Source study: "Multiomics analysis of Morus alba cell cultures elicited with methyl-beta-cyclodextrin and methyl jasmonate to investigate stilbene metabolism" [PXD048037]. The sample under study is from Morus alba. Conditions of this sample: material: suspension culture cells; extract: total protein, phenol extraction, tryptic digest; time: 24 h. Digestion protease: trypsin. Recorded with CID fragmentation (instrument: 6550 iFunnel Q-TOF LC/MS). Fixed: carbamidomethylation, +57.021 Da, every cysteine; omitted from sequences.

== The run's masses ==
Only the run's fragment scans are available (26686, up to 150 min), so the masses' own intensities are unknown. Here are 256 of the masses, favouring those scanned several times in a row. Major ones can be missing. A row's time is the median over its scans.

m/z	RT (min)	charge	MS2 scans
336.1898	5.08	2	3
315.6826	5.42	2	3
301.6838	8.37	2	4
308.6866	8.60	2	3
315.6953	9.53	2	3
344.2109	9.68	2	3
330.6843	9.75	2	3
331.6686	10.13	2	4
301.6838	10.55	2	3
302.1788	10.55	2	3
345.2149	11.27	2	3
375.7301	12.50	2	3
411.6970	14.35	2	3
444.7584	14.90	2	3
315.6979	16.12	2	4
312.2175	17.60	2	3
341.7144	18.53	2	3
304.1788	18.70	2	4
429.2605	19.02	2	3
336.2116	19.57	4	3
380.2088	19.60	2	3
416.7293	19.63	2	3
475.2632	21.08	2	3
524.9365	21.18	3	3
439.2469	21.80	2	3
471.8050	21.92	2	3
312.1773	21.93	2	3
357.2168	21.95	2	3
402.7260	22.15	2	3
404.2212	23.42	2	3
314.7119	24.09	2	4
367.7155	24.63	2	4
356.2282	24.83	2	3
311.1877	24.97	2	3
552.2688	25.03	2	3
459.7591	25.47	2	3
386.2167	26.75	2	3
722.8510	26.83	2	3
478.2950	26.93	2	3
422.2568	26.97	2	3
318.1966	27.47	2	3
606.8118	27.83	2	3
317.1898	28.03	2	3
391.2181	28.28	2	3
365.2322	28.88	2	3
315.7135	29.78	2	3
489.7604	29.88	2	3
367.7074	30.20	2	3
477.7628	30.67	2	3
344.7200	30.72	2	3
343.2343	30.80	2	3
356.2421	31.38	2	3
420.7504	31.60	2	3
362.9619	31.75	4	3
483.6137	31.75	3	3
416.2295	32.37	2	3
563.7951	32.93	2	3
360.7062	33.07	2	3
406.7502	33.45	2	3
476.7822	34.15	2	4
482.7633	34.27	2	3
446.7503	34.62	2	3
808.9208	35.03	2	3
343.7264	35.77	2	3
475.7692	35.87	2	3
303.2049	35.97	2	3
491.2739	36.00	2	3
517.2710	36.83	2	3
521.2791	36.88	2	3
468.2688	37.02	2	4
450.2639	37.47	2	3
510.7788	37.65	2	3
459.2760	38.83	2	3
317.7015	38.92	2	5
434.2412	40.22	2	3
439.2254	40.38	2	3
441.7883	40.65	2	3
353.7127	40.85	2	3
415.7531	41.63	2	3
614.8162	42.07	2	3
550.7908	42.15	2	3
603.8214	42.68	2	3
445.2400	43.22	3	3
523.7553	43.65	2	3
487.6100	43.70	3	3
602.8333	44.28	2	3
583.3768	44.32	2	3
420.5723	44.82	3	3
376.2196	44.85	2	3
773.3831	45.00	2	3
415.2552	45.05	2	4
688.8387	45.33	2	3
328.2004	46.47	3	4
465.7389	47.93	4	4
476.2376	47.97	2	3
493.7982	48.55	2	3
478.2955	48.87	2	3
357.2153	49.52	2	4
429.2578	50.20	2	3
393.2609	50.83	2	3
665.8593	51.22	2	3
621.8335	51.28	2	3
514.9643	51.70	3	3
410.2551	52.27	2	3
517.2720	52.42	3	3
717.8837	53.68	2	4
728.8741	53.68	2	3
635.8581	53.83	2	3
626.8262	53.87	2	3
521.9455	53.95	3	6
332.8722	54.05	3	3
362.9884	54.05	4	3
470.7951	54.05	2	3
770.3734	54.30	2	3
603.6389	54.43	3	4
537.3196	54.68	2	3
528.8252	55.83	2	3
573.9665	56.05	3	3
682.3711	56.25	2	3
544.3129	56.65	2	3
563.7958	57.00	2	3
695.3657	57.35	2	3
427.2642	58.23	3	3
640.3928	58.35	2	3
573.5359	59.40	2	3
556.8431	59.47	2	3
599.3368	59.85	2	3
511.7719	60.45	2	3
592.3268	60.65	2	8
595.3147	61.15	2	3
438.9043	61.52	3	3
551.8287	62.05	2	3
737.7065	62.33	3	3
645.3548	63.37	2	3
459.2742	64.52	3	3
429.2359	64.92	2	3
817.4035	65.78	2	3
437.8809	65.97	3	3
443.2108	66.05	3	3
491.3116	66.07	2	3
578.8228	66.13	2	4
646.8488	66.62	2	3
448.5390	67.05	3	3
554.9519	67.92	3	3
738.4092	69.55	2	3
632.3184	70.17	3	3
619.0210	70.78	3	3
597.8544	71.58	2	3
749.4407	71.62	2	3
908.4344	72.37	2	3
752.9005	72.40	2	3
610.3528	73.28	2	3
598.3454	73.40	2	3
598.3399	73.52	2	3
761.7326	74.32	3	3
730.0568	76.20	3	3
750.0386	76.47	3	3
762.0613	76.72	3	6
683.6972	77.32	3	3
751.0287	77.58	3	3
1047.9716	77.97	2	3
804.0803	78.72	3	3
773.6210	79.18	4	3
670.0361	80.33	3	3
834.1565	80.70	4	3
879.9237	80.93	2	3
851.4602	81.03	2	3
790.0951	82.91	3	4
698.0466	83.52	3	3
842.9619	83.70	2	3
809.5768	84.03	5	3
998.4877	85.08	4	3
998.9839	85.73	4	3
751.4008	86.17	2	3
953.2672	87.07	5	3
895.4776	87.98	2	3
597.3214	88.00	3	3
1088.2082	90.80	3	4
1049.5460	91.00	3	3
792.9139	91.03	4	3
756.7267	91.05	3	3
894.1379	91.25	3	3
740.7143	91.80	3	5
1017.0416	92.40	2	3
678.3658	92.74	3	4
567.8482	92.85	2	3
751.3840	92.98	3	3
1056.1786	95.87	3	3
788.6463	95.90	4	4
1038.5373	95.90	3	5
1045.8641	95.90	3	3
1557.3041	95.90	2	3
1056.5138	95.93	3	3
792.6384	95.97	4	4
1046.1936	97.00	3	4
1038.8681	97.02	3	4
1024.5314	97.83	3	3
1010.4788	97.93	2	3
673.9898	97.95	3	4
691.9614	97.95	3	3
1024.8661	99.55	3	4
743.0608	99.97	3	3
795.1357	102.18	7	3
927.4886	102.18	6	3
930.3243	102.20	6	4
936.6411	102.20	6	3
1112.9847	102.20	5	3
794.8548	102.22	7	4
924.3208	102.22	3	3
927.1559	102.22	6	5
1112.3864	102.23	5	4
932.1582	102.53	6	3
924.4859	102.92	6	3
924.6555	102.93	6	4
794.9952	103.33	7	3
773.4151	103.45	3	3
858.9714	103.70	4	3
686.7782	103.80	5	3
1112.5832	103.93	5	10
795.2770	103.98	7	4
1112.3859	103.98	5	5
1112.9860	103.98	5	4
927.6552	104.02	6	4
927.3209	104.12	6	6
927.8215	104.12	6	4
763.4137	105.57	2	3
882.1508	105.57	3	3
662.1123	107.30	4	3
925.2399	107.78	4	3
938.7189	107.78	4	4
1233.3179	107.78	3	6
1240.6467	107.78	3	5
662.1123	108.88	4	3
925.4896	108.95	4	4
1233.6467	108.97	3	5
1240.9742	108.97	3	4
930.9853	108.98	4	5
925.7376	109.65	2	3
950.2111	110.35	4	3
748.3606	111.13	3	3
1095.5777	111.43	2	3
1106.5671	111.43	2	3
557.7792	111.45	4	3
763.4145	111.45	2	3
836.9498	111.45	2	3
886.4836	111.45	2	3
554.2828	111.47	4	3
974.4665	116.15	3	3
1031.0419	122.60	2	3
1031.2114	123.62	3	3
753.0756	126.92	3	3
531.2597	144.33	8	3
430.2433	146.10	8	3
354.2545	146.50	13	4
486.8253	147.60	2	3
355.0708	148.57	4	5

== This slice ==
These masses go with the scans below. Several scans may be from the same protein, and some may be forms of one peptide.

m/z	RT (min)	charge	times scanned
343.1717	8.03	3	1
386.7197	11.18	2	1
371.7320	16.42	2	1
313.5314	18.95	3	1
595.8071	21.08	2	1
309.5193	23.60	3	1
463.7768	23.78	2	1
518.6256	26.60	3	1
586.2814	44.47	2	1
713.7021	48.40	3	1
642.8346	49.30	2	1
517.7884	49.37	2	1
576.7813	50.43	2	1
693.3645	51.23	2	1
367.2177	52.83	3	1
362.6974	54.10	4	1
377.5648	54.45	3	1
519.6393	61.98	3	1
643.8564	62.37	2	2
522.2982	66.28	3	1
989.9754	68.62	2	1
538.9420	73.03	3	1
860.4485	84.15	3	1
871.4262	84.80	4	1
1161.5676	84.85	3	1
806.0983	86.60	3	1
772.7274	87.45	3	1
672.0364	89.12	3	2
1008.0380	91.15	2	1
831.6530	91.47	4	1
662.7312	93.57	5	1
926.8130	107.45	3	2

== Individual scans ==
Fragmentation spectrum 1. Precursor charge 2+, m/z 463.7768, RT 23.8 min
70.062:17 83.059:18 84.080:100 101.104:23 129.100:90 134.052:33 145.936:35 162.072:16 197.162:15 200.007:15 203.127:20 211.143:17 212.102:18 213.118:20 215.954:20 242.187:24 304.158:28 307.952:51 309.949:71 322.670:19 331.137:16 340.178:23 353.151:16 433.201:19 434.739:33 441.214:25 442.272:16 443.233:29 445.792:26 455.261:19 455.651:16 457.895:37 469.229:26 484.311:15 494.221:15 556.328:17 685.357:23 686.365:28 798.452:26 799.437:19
Matches: {"KIEIPNGR": "fairly confident"}
What each peak is: imm(K-NH3) = 84.080, b(2) = 242.187, y(4) = 443.233, precursor-NH3 2+ = 455.261, b(4) = 484.311, y(5) = 556.328, y(6) = 685.357, y(7) = 798.452

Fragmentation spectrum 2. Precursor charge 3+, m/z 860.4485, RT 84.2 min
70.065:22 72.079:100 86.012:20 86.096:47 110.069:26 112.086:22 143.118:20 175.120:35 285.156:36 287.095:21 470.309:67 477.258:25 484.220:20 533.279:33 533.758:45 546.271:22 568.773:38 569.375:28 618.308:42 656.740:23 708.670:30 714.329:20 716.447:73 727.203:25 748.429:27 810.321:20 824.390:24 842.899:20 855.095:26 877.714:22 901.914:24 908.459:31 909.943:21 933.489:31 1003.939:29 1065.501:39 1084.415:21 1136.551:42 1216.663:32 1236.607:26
Matches: {"(-17.03)-QYHNVNINVAVQTDNGLFVPVVR": "fairly confident"}
What each peak is: imm(P) = 70.065, imm(V) = 72.079, imm(L/I) = 86.096, imm(H) = 110.069, imm(R-NH3) = 112.086, y(1) = 175.120, internal NVA = 285.156, y(4) = 470.309, b(10) 2+ = 568.773, y(5) = 569.375, b(11) 2+ = 618.308, y(6) = 716.447, b(9) = 1065.501, b(10) = 1136.551, y(11) = 1216.663

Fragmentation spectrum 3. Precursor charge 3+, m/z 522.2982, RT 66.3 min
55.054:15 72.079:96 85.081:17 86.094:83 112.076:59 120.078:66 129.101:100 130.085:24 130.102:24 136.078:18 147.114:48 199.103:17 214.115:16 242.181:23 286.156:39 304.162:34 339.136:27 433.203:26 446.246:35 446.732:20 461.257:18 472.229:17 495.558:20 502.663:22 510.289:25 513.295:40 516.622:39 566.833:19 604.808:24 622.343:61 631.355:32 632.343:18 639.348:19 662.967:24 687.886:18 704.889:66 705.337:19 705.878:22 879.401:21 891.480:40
Matches: {"GLDFFKALGGGELLK": "doubtful"}
What each peak is: imm(L/I) = 86.094, imm(F) = 120.078, y(1)-H2O = 129.101, y(1)-NH3 = 130.085, y(1) = 147.114, b(4) = 433.203, precursor-NH3 3+ = 516.622, y(11) 2+ = 566.833

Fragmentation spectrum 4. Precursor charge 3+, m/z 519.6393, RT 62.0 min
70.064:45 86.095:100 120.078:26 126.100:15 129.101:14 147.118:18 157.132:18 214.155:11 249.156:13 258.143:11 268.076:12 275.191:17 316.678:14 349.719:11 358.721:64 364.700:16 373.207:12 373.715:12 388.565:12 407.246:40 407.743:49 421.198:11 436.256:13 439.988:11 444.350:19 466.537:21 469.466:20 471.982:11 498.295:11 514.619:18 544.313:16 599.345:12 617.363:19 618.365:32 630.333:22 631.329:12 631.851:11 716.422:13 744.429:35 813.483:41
Matches: {"LYKEPIPVTQ(+0.98)LVR": "doubtful"}
What each peak is: imm(P) = 70.064, imm(L/I) = 86.095, a(2) = 249.156, internal KE = 258.143, y(6) 2+ = 358.721, y(7) 2+ = 407.246, y(5)-H2O = 599.345, y(5) = 617.363, y(6) = 716.422, b(6) = 744.429, y(7) = 813.483

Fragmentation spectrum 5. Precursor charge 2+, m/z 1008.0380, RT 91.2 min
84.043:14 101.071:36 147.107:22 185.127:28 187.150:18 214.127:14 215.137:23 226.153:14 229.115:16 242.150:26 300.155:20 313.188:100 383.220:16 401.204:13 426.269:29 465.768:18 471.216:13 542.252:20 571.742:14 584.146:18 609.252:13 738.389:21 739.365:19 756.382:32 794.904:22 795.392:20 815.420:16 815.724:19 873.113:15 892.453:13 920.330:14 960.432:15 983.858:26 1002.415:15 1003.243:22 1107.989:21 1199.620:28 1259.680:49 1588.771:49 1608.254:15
Matches: unidentified

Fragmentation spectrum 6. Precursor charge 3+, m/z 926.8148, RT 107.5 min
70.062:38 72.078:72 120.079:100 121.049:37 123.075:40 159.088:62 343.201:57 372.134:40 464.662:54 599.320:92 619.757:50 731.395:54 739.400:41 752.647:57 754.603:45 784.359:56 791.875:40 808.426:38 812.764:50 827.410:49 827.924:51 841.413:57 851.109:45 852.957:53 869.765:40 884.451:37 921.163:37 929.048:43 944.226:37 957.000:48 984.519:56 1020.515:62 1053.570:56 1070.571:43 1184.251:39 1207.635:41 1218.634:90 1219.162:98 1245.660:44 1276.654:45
Matches: {"AGVDPSLVQEVFFGNVLSANLGQAPAR plus a sodium ion in place of a proton (+21.982 Da), site not determined": "tentative"}
What each peak is: imm(F) = 120.079, y(6) = 599.320, b(8) = 739.400, y(10) = 984.519, y(19) 2+ = 1020.515, y(23) 2+ = 1218.634

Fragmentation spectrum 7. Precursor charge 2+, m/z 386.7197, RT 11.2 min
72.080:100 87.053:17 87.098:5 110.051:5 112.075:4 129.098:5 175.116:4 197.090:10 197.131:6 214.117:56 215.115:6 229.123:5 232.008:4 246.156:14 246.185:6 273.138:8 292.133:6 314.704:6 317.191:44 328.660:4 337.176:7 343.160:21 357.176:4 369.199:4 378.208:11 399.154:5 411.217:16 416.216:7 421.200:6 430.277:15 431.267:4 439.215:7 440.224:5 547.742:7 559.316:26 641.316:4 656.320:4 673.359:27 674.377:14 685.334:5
Matches: {"VNEIAAR": "confident"}
What each peak is: imm(V) = 72.080, y(1) = 175.116, b(2)-NH3 = 197.090, b(2) = 214.117, y(2) = 246.156, y(3) = 317.191, y(6) 2+ = 337.176, b(3) = 343.160, internal NEI = 357.176, precursor-NH3 2+ = 378.208, y(4) = 430.277, b(4)-NH3 = 439.215, y(5) = 559.316, y(6) = 673.359

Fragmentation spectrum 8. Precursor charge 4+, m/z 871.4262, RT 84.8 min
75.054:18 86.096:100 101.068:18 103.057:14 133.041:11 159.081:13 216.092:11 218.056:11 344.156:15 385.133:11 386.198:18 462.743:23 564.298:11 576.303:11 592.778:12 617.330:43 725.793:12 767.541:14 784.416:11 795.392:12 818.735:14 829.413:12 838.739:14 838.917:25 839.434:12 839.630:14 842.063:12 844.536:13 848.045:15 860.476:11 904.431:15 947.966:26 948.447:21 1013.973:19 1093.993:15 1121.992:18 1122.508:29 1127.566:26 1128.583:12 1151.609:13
Matches: {"LGSQGLEVSAQGLGCMGM(+15.99)SAFYGPPKPEPEMIK": "tentative", "LGSQGLEVSAQGLGCM(+15.99)GMSAFYGPPKPEPEMIK": "doubtful"}
What each peak is for the first candidate: imm(L/I) = 86.096, imm(C(cam)) = 133.041, internal SAQG = 344.156, b(4) = 386.198, y(15) 3+ = 564.298, y(5) = 617.330, b(8) = 784.416, y(17) 2+ = 947.966, y(20) 2+ = 1121.992, b(12) = 1127.566

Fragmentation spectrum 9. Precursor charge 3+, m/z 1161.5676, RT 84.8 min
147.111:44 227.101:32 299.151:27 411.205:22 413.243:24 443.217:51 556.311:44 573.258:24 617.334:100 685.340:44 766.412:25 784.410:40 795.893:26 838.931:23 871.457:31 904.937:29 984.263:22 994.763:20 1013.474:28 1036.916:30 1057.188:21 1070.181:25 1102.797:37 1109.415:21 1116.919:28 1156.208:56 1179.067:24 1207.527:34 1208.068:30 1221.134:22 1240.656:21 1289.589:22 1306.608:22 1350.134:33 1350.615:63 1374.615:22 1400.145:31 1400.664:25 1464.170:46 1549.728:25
Matches: {"LGSQGLEVSAQGLGCMGM(+15.99)SAFYGPPKPEPEMIK": "tentative", "LGSQGLEVSAQGLGCM(+15.99)GMSAFYGPPKPEPEMIK": "tentative"}
What each peak is for the first candidate: y(1) = 147.111, internal PE = 227.101, b(5) = 443.217, b(6) = 556.311, y(5) = 617.334, b(7) = 685.340, b(8)-H2O = 766.412, b(8) = 784.410, b(9) = 871.457, y(18) 2+ = 1013.474, b(13) = 1240.656, y(24) 2+ = 1306.608, y(25) 2+ = 1350.134, y(27) 2+ = 1464.170

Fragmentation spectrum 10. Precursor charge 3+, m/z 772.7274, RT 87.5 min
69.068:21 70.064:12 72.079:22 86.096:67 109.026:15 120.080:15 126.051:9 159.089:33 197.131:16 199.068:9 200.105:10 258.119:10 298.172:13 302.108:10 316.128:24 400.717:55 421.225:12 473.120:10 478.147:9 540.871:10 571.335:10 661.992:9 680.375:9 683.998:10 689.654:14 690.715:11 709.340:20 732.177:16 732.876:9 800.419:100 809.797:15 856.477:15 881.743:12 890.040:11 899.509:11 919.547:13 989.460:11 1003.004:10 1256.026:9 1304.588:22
Matches: {"GIAAQDSGAFAWEIVPVEVSGGR": "tentative"}
What each peak is: imm(P) = 70.064, imm(V) = 72.079, imm(L/I) = 86.096, imm(F) = 120.080, imm(W) = 159.089, internal AQ = 200.105, internal WE = 316.128, y(8) 2+ = 400.717, y(8) = 800.419, y(9) = 899.509, b(11) = 989.460, b(13) = 1304.588

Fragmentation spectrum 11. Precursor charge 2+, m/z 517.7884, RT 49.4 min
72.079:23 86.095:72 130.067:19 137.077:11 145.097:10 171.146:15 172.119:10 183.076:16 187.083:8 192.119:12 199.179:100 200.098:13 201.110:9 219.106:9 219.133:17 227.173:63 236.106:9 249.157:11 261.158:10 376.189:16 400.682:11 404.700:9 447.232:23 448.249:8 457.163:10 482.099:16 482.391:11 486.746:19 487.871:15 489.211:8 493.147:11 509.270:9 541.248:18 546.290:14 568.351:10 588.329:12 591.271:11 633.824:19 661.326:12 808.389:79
Matches: {"ILFDVANSR": "confident"}
What each peak is: imm(V) = 72.079, imm(L/I) = 86.095, a(2) = 199.179, b(2) = 227.173, internal LF = 261.158, y(3) = 376.189, y(7) 2+ = 404.700, y(4) = 447.232, precursor-NH3 2+ = 509.270, y(5) = 546.290, b(5) = 588.329, y(6) = 661.326, y(7) = 808.389

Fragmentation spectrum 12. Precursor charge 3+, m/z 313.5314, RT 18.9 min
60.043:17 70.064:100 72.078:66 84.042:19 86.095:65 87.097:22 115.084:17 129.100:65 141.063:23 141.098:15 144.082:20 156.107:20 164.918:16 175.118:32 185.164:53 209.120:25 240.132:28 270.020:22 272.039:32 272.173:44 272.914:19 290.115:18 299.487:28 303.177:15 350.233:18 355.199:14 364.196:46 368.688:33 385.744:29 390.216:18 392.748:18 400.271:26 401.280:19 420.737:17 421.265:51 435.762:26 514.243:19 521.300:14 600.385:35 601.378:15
Matches: {"PAAVSIKPR": "confident"}
What each peak is: imm(P) = 70.064, imm(V) = 72.078, imm(L/I) = 86.095, y(1) = 175.118, b(3) = 240.132, y(2) = 272.173, y(6) 2+ = 350.233, y(7) 2+ = 385.744, y(3) = 400.271, y(8) 2+ = 421.265, b(6)-H2O = 521.300, y(5) = 600.385

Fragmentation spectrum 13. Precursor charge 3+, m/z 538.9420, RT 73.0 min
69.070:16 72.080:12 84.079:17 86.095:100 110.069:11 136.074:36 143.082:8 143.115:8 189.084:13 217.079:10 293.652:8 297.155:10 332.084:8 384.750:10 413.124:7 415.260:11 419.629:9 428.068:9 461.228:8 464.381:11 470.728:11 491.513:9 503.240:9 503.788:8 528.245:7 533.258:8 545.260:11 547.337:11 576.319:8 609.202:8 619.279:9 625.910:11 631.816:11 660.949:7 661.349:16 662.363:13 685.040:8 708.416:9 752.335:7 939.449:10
Matches: {"STGFGLIYDTVENAK": "fairly confident"}
What each peak is: imm(V) = 72.080, imm(L/I) = 86.095, imm(Y) = 136.074, b(2) = 189.084, y(4) = 461.228, precursor-NH3 3+ = 533.258, y(6) = 661.349, y(8) = 939.449

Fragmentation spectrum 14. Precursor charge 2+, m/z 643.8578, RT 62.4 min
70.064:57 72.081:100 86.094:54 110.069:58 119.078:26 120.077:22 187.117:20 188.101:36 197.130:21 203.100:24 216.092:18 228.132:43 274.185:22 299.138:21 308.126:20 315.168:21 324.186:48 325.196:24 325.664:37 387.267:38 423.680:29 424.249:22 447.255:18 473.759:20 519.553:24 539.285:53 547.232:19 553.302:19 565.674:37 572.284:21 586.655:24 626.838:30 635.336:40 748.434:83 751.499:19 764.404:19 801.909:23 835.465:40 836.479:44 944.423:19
Matches: {"(-17.03)-QIVQSPTYIVR": "fairly confident"}
What each peak is: imm(P) = 70.064, imm(V) = 72.081, imm(L/I) = 86.094, a(2) = 197.130, internal VQ = 228.132, y(2) = 274.185, b(3) = 324.186, y(3) = 387.267, y(8)-NH3 2+ = 473.759, b(5) = 539.285, precursor-NH3 2+ = 635.336, y(6) = 748.434, y(7) = 835.465

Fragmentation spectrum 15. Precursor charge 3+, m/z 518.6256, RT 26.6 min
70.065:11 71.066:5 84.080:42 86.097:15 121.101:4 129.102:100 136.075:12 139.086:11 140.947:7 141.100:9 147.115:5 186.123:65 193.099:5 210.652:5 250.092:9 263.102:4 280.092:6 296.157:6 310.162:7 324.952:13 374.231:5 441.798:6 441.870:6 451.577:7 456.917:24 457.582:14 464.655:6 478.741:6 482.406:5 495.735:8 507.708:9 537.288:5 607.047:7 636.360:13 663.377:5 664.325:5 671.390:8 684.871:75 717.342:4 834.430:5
Matches: {"GKPPTIVDKDEGLGK": "tentative"}
What each peak is: imm(P) = 70.065, imm(K-NH3) = 84.080, imm(L/I) = 86.097, y(1)-H2O = 129.102, y(1) = 147.115, b(2) = 186.123, y(13) 3+ = 456.917, y(10) 2+ = 537.288, y(13) 2+ = 684.871

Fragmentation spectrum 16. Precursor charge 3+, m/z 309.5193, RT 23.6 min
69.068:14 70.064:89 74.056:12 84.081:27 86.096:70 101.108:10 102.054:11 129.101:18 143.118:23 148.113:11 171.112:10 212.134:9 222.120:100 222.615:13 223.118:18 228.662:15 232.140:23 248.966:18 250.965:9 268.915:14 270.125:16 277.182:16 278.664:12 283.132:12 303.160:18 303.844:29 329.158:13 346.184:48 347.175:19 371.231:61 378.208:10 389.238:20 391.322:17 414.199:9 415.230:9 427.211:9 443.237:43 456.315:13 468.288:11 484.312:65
Matches: {"KIEIPNGR": "fairly confident"}
What each peak is: imm(P) = 70.064, imm(K-NH3) = 84.081, imm(L/I) = 86.096, a(1) = 101.108, imm(E) = 102.054, y(4) 2+ = 222.120, y(2) = 232.140, y(5) 2+ = 278.664, precursor-NH3 3+ = 303.844, y(3)-NH3 = 329.158, y(3) = 346.184, b(3) = 371.231, y(4) = 443.237, b(4) = 484.312

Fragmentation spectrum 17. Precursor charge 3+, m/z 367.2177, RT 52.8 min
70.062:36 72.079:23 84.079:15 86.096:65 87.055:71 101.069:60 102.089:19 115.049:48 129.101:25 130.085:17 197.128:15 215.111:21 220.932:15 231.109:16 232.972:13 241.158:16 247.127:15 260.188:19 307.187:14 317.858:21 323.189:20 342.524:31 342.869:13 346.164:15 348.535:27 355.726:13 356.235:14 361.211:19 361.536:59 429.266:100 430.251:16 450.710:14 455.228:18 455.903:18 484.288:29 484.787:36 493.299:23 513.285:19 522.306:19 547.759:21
Matches: {"GGQFSLHILK": "leaning"}
What each peak is: imm(L/I) = 86.096, a(2) = 87.055, b(2) = 115.049, y(1)-H2O = 129.101, y(1)-NH3 = 130.085, a(3) = 215.111, y(6) 2+ = 355.726, precursor-H2O 3+ = 361.211, precursor-NH3 3+ = 361.536, y(7) 2+ = 429.266, y(8)-H2O 2+ = 484.288, y(8)-NH3 2+ = 484.787, y(8) 2+ = 493.299, y(9)-NH3 2+ = 513.285

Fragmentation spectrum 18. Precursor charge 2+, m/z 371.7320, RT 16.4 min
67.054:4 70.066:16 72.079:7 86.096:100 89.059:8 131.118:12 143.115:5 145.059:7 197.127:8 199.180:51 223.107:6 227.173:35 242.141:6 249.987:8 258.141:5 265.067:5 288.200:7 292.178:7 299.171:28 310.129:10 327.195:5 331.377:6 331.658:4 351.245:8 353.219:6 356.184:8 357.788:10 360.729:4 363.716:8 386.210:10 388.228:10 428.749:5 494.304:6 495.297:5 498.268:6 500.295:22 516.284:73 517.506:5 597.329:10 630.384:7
Matches: unknown

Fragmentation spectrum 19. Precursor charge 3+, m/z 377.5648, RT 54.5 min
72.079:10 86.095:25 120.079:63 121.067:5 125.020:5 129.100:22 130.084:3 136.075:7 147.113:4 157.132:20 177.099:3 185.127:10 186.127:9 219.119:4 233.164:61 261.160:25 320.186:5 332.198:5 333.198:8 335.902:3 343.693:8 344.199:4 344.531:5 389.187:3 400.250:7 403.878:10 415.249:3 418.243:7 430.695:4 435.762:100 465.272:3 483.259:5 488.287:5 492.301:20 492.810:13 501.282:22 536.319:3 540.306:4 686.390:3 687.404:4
Matches: {"FLALGKPAWK": "confident"}
What each peak is: imm(L/I) = 86.095, imm(F) = 120.079, y(1)-NH3 = 130.084, y(1) = 147.113, internal LA-CO = 157.132, internal LA = 185.127, a(2) = 233.164, b(2) = 261.160, b(3) = 332.198, y(2) = 333.198, y(7) 2+ = 400.250, y(8) 2+ = 435.762, y(9) 2+ = 492.301, y(4) = 501.282, y(6) = 686.390

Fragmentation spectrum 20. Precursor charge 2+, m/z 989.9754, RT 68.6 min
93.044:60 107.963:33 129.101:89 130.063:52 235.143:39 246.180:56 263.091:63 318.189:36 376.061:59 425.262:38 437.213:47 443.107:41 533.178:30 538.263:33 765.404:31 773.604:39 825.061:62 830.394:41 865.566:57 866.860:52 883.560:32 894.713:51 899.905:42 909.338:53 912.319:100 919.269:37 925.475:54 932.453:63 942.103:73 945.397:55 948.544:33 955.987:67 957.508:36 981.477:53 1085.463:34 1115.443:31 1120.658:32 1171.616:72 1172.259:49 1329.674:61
Matches: {"DFGEETEGLHVVQEYVK": "fairly confident"}
What each peak is: y(1)-H2O = 129.101, y(2) = 246.180, y(6) = 765.404, y(16) 2+ = 932.453, precursor-NH3 2+ = 981.477, b(10) = 1115.443

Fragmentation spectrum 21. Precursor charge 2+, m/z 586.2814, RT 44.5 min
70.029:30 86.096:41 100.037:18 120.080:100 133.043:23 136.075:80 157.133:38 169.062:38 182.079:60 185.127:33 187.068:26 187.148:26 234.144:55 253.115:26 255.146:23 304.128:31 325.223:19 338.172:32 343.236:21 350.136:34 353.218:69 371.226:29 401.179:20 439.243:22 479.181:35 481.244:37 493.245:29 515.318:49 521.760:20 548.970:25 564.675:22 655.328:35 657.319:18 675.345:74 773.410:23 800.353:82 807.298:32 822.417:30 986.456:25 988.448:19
Matches: {"EGYFCPALSK": "confident"}
What each peak is: imm(L/I) = 86.096, imm(F) = 120.080, imm(C(cam)) = 133.043, imm(Y) = 136.075, internal AL-CO = 157.133, b(2)-H2O = 169.062, internal AL = 185.127, b(2) = 187.068, y(2) = 234.144, y(6) 2+ = 338.172, b(3) = 350.136, y(8) 2+ = 493.245, y(5) = 515.318, y(9) 2+ = 521.760, y(6) = 675.345, b(7)-H2O = 807.298, y(7) = 822.417

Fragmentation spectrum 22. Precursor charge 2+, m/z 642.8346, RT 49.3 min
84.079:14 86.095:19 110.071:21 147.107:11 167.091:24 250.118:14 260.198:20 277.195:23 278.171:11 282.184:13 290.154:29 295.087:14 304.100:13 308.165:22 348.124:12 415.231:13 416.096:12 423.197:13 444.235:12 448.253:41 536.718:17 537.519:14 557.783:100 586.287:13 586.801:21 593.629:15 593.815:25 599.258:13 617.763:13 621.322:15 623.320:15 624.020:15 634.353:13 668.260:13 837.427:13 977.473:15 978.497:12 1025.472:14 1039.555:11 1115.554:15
Matches: {"LGHDSLVDGMLK": "confident"}
What each peak is: imm(L/I) = 86.095, imm(H) = 110.071, y(2) = 260.198, b(4) = 423.197, y(4) = 448.253, y(10) 2+ = 557.783, y(11) 2+ = 586.287, b(6) = 623.320, b(10) = 1025.472

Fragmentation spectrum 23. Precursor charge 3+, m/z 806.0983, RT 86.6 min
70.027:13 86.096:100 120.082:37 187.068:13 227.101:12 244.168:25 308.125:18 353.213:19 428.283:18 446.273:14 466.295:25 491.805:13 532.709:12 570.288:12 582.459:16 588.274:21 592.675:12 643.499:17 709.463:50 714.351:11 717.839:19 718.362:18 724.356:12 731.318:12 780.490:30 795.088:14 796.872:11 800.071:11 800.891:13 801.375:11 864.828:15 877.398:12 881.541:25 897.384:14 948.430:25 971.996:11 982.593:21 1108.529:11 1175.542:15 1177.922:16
Matches: {"ISGYADAAQAPELFTTAPALAIPK": "fairly confident"}
What each peak is: imm(L/I) = 86.096, imm(F) = 120.082, internal PE = 227.101, y(2) = 244.168, y(4) = 428.283, y(10) 2+ = 491.805, y(7) = 709.463, b(8)-H2O = 731.318, y(8) = 780.490, b(9) = 877.398, y(9) = 881.541, b(10) = 948.430, y(10) = 982.593

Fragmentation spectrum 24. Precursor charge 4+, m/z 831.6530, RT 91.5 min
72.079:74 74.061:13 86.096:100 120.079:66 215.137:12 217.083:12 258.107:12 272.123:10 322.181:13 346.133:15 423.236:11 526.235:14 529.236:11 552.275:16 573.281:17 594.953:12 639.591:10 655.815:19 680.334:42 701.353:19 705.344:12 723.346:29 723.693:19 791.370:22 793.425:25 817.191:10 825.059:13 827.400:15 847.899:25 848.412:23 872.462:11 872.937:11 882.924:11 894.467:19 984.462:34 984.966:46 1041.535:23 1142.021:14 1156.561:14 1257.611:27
Matches: {"RQEDGPEHTIFVGDLSADVTDFTLQETFR": "confident"}
What each peak is: imm(V) = 72.079, imm(T) = 74.061, imm(L/I) = 86.096, imm(F) = 120.079, internal TI = 215.137, internal TD = 217.083, internal QE = 258.107, internal VGD = 272.123, y(2) = 322.181, y(3) = 423.236, b(4) = 529.236, y(4) = 552.275, b(10)-H2O 2+ = 573.281, b(11) 2+ = 655.815, y(5) = 680.334, b(12) 2+ = 705.344, b(20) 3+ = 723.346, b(14) 2+ = 791.370, y(6) = 793.425, precursor-NH3 4+ = 827.400, b(15) 2+ = 847.899, b(16)-NH3 2+ = 882.924, y(7) = 894.467, b(18) 2+ = 984.462, b(18) 2+ 13C = 984.966, y(8) = 1041.535, b(21) 2+ = 1142.021, y(9) = 1156.561, y(10) = 1257.611

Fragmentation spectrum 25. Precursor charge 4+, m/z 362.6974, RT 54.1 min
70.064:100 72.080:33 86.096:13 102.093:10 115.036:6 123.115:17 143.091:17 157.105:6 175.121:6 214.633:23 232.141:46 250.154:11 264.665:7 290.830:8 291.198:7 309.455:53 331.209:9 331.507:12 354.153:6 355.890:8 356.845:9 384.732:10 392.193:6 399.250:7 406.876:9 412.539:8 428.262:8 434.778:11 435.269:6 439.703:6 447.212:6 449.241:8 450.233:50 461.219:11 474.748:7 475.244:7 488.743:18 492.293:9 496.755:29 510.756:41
Matches: no peptide assigned

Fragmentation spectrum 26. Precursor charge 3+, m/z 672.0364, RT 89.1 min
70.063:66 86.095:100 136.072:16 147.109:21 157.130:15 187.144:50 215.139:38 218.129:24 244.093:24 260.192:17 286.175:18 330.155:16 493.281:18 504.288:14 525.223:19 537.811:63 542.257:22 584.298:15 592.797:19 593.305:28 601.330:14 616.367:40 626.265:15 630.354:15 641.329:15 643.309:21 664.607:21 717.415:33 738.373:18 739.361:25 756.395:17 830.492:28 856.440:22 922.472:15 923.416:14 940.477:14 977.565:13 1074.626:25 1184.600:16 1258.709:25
Matches: {"TLANENLPSPFLTLDQLK": "confident"}
What each peak is: imm(P) = 70.063, imm(L/I) = 86.095, a(2) = 187.144, b(2) = 215.139, internal NE = 244.093, y(2) = 260.192, b(3) = 286.175, y(9) 2+ = 537.811, y(5) = 616.367, b(6) = 643.309, y(6) = 717.415, b(7)-H2O = 738.373, b(7)-NH3 = 739.361, b(7) = 756.395, y(7) = 830.492, y(15)-NH3 2+ = 856.440, b(9)-H2O = 922.472, b(9) = 940.477, y(8) = 977.565, y(9) = 1074.626, b(11) = 1184.600, y(11) = 1258.709

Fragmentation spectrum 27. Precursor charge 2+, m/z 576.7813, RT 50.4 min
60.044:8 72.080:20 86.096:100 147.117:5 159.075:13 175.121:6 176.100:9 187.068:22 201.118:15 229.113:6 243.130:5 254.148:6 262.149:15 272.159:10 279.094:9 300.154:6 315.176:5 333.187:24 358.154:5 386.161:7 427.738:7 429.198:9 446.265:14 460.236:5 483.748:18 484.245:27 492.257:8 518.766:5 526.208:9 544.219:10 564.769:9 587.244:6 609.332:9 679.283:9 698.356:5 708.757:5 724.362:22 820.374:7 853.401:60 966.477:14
Matches: {"ADIEDYLASR": "confident"}
What each peak is: imm(S) = 60.044, imm(L/I) = 86.096, a(2) = 159.075, y(1) = 175.121, b(2) = 187.068, internal IE = 243.130, y(2) = 262.149, a(3) = 272.159, internal DY = 279.094, b(3) = 300.154, y(3)-H2O = 315.176, y(3) = 333.187, b(4) = 429.198, y(4) = 446.265, y(8) 2+ = 483.748, b(5)-H2O = 526.208, b(5) = 544.219, y(5) = 609.332, y(6) = 724.362, b(7) = 820.374, y(7) = 853.401, y(8) = 966.477

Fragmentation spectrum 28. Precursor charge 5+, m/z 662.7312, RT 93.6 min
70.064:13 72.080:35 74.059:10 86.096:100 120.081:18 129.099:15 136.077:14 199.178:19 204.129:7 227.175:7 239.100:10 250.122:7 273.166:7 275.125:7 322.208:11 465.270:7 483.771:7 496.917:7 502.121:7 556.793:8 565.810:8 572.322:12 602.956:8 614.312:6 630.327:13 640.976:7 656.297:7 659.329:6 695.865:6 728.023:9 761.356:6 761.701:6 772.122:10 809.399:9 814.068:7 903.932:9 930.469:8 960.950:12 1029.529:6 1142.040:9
Matches: not identified

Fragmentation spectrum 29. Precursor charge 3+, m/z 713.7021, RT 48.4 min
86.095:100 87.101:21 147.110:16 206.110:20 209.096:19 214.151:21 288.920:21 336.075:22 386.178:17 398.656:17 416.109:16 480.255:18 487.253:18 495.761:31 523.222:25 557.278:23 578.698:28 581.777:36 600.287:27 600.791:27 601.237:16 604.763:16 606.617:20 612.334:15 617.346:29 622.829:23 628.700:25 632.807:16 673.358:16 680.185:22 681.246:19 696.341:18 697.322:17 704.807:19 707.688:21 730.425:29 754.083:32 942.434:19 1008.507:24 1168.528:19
Matches: {"ANAEHALSTLNGTQLGGQSIR isolated at M+1": "doubtful", "ANAEHALSTLN(+0.98)GTQLGGQSIR": "doubtful", "ANAEHALSTLNGTQ(+0.98)LGGQSIR": "doubtful"}
What each peak is for the first candidate: imm(L/I) = 86.095, b(10)-H2O 2+ = 495.761, b(5) = 523.222, y(11)-NH3 2+ = 557.278, b(12)-NH3 2+ = 581.777, y(6) = 617.346, b(14)-NH3 2+ = 696.341, precursor-NH3 3+ = 707.688, y(7) = 730.425, b(10) = 1008.507

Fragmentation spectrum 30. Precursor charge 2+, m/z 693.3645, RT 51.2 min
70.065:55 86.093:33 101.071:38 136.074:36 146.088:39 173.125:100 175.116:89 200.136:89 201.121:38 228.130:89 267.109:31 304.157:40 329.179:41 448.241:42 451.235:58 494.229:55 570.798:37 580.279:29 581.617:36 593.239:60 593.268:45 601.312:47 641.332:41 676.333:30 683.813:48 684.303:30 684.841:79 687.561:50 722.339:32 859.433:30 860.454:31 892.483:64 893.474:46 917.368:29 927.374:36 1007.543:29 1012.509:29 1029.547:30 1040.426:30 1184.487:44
Matches: {"NLEHNITIFER": "confident"}
What each peak is: imm(L/I) = 86.093, y(1) = 175.116, a(2) = 200.136, b(2) = 228.130, y(2) = 304.157, a(3) = 329.179, b(4) = 494.229, precursor-NH3 2+ = 684.841, y(7) = 892.483, y(8)-NH3 = 1012.509, y(8) = 1029.547

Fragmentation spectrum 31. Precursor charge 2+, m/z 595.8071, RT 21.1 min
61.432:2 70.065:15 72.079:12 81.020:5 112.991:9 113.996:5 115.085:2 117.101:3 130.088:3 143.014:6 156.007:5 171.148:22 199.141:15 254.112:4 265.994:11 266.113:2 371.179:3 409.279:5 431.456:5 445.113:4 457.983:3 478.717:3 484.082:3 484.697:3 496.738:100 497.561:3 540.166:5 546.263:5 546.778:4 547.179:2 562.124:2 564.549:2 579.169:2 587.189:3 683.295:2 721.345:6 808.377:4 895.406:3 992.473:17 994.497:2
Matches: {"VVPSSGPEQYK": "confident"}
What each peak is: imm(P) = 70.065, imm(V) = 72.079, y(1)-NH3 = 130.088, a(2) = 171.148, b(2) = 199.141, y(9) 2+ = 496.738, y(10) 2+ = 546.263, y(6) = 721.345, y(7) = 808.377, y(8) = 895.406, y(9) = 992.473

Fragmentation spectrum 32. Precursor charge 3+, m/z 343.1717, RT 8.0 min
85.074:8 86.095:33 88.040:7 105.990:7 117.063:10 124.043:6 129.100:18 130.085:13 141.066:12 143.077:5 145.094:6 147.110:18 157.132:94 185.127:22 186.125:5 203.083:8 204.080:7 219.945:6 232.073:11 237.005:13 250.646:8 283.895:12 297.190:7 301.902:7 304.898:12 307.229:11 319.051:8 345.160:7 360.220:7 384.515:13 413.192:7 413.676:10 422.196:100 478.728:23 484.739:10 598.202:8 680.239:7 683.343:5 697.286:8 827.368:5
Matches: {"ALCADHNVK": "confident"}
What each peak is: imm(L/I) = 86.095, y(1)-H2O = 129.100, y(1)-NH3 = 130.085, y(1) = 147.110, a(2) = 157.132, b(2) = 185.127, internal CA-CO = 204.080, internal CA = 232.073, b(3) = 345.160, y(3) = 360.220, y(7)-H2O 2+ = 413.192, y(7)-NH3 2+ = 413.676, y(7) 2+ = 422.196, y(8) 2+ = 478.728, y(6) = 683.343

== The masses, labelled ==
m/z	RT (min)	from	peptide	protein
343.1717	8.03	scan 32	ALCADHNVK	40S ribosomal protein S12 (W9RC98)
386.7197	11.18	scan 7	VNEIAAR	NADP-dependent oxidoreductase domain-containing protein (W9RWG0)
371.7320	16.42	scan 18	unassigned	-
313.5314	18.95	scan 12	PAAVSIKPR	AACT1
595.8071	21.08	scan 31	VVPSSGPEQYK	Acetyltransferase component of pyruvate dehydrogenase complex (W9QG40)
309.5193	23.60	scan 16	KIEIPNGR	Far upstream element-binding protein 2 (W9R3G4)
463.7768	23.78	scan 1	KIEIPNGR	Far upstream element-binding protein 2 (W9R3G4)
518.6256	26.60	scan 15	GKPPTIVDKDEGLGK (uncertain)	AACT1, if the peptide is right
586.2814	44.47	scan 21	EGYFCPALSK	peptidylprolyl isomerase (W9RDP0)
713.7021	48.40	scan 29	ANAEHALSTLNGTQLGGQSIR isolated at M+1 (only a guess)	Polyadenylate-binding protein RBP45 (W9QQ20), if the peptide is right
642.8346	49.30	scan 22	LGHDSLVDGMLK	AACT1
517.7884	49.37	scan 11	ILFDVANSR	a variant or close relative of Aspartic proteinase nepenthesin-1 (W9R8P6)
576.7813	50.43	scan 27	ADIEDYLASR	Acetyltransferase component of pyruvate dehydrogenase complex (W9QG40)
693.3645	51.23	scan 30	NLEHNITIFER	NADP-dependent oxidoreductase domain-containing protein (W9RWG0)
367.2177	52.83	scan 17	GGQFSLHILK (uncertain)	C4H, if the peptide is right
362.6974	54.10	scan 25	unassigned	-
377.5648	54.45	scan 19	FLALGKPAWK	Fumarylacetoacetase (W9QM42)
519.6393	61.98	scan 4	LYKEPIPVTQ(+0.98)LVR (only a guess)	Proteasome subunit alpha type (W9R4F2), if the peptide is right
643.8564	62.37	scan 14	(-17.03)-QIVQSPTYIVR	Aspartic proteinase nepenthesin-1 (W9R8P6)
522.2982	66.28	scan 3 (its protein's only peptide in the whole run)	GLDFFKALGGGELLK (only a guess)	Peroxiredoxin-like 2A (W9QNT6), if the peptide is right (rests on one peptide)
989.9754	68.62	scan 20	DFGEETEGLHVVQEYVK	40S ribosomal protein S12 (W9RC98)
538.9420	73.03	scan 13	STGFGLIYDTVENAK	40S ribosomal protein S24 (W9QSW1)
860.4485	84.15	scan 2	(-17.03)-QYHNVNINVAVQTDNGLFVPVVR	Acetyltransferase component of pyruvate dehydrogenase complex (W9QG40)
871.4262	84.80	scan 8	LGSQGLEVSAQGLGCMGM(+15.99)SAFYGPPKPEPEMIK (only a guess)	NADP-dependent oxidoreductase domain-containing protein (W9RWG0), if the peptide is right
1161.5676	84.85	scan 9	LGSQGLEVSAQGLGCMGM(+15.99)SAFYGPPKPEPEMIK (site uncertain)	NADP-dependent oxidoreductase domain-containing protein (W9RWG0)
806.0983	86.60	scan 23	ISGYADAAQAPELFTTAPALAIPK	AACT1
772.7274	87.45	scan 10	GIAAQDSGAFAWEIVPVEVSGGR (uncertain)	AACT1, if the peptide is right
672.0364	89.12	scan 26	TLANENLPSPFLTLDQLK	Peroxidase (W9SE23)
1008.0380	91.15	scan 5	unassigned	-
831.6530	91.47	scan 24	RQEDGPEHTIFVGDLSADVTDFTLQETFR	Polyadenylate-binding protein RBP45 (W9QQ20)
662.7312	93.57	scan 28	unassigned	-
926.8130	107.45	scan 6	AGVDPSLVQEVFFGNVLSANLGQAPAR and a sodium ion in place of a proton (+21.982 Da), position not fixed by the fragments (only a guess)	AACT1, if the peptide is right

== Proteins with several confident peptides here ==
- Scans 2, 27 and 31: 3 peptides of Acetyltransferase component of pyruvate dehydrogenase complex (L484_003223, W9QG40, Morus notabilis). These scans cover residues 256-265, 373-395 and 466-476 of its 516 residues.
- Scans 7, 9 and 30: 3 peptides of NADP-dependent oxidoreductase domain-containing protein (L484_021750, W9RWG0, Morus notabilis). These scans cover residues 9-41 and 266-283 of its 369 residues. Scan 8 may belong here too.
- Scans 11 and 14: 2 peptides of Aspartic proteinase nepenthesin-1 (L484_023982, W9R8P6, Morus notabilis) or of its close relatives.
- Scans 12, 22 and 23: 3 peptides of Acetyl-CoA acetyltransferase 1 (AACT1, A0A1D8KVU8, Morus alba). These scans cover residues 3-11, 143-154 and 286-309 of its 403 residues. Scans 6, 10 and 15 may belong here too.
- Scans 20 and 32: 2 peptides of 40S ribosomal protein S12 (L484_003301, W9RC98, Morus notabilis). These scans cover residues 56-64 and 102-118 of its 120 residues.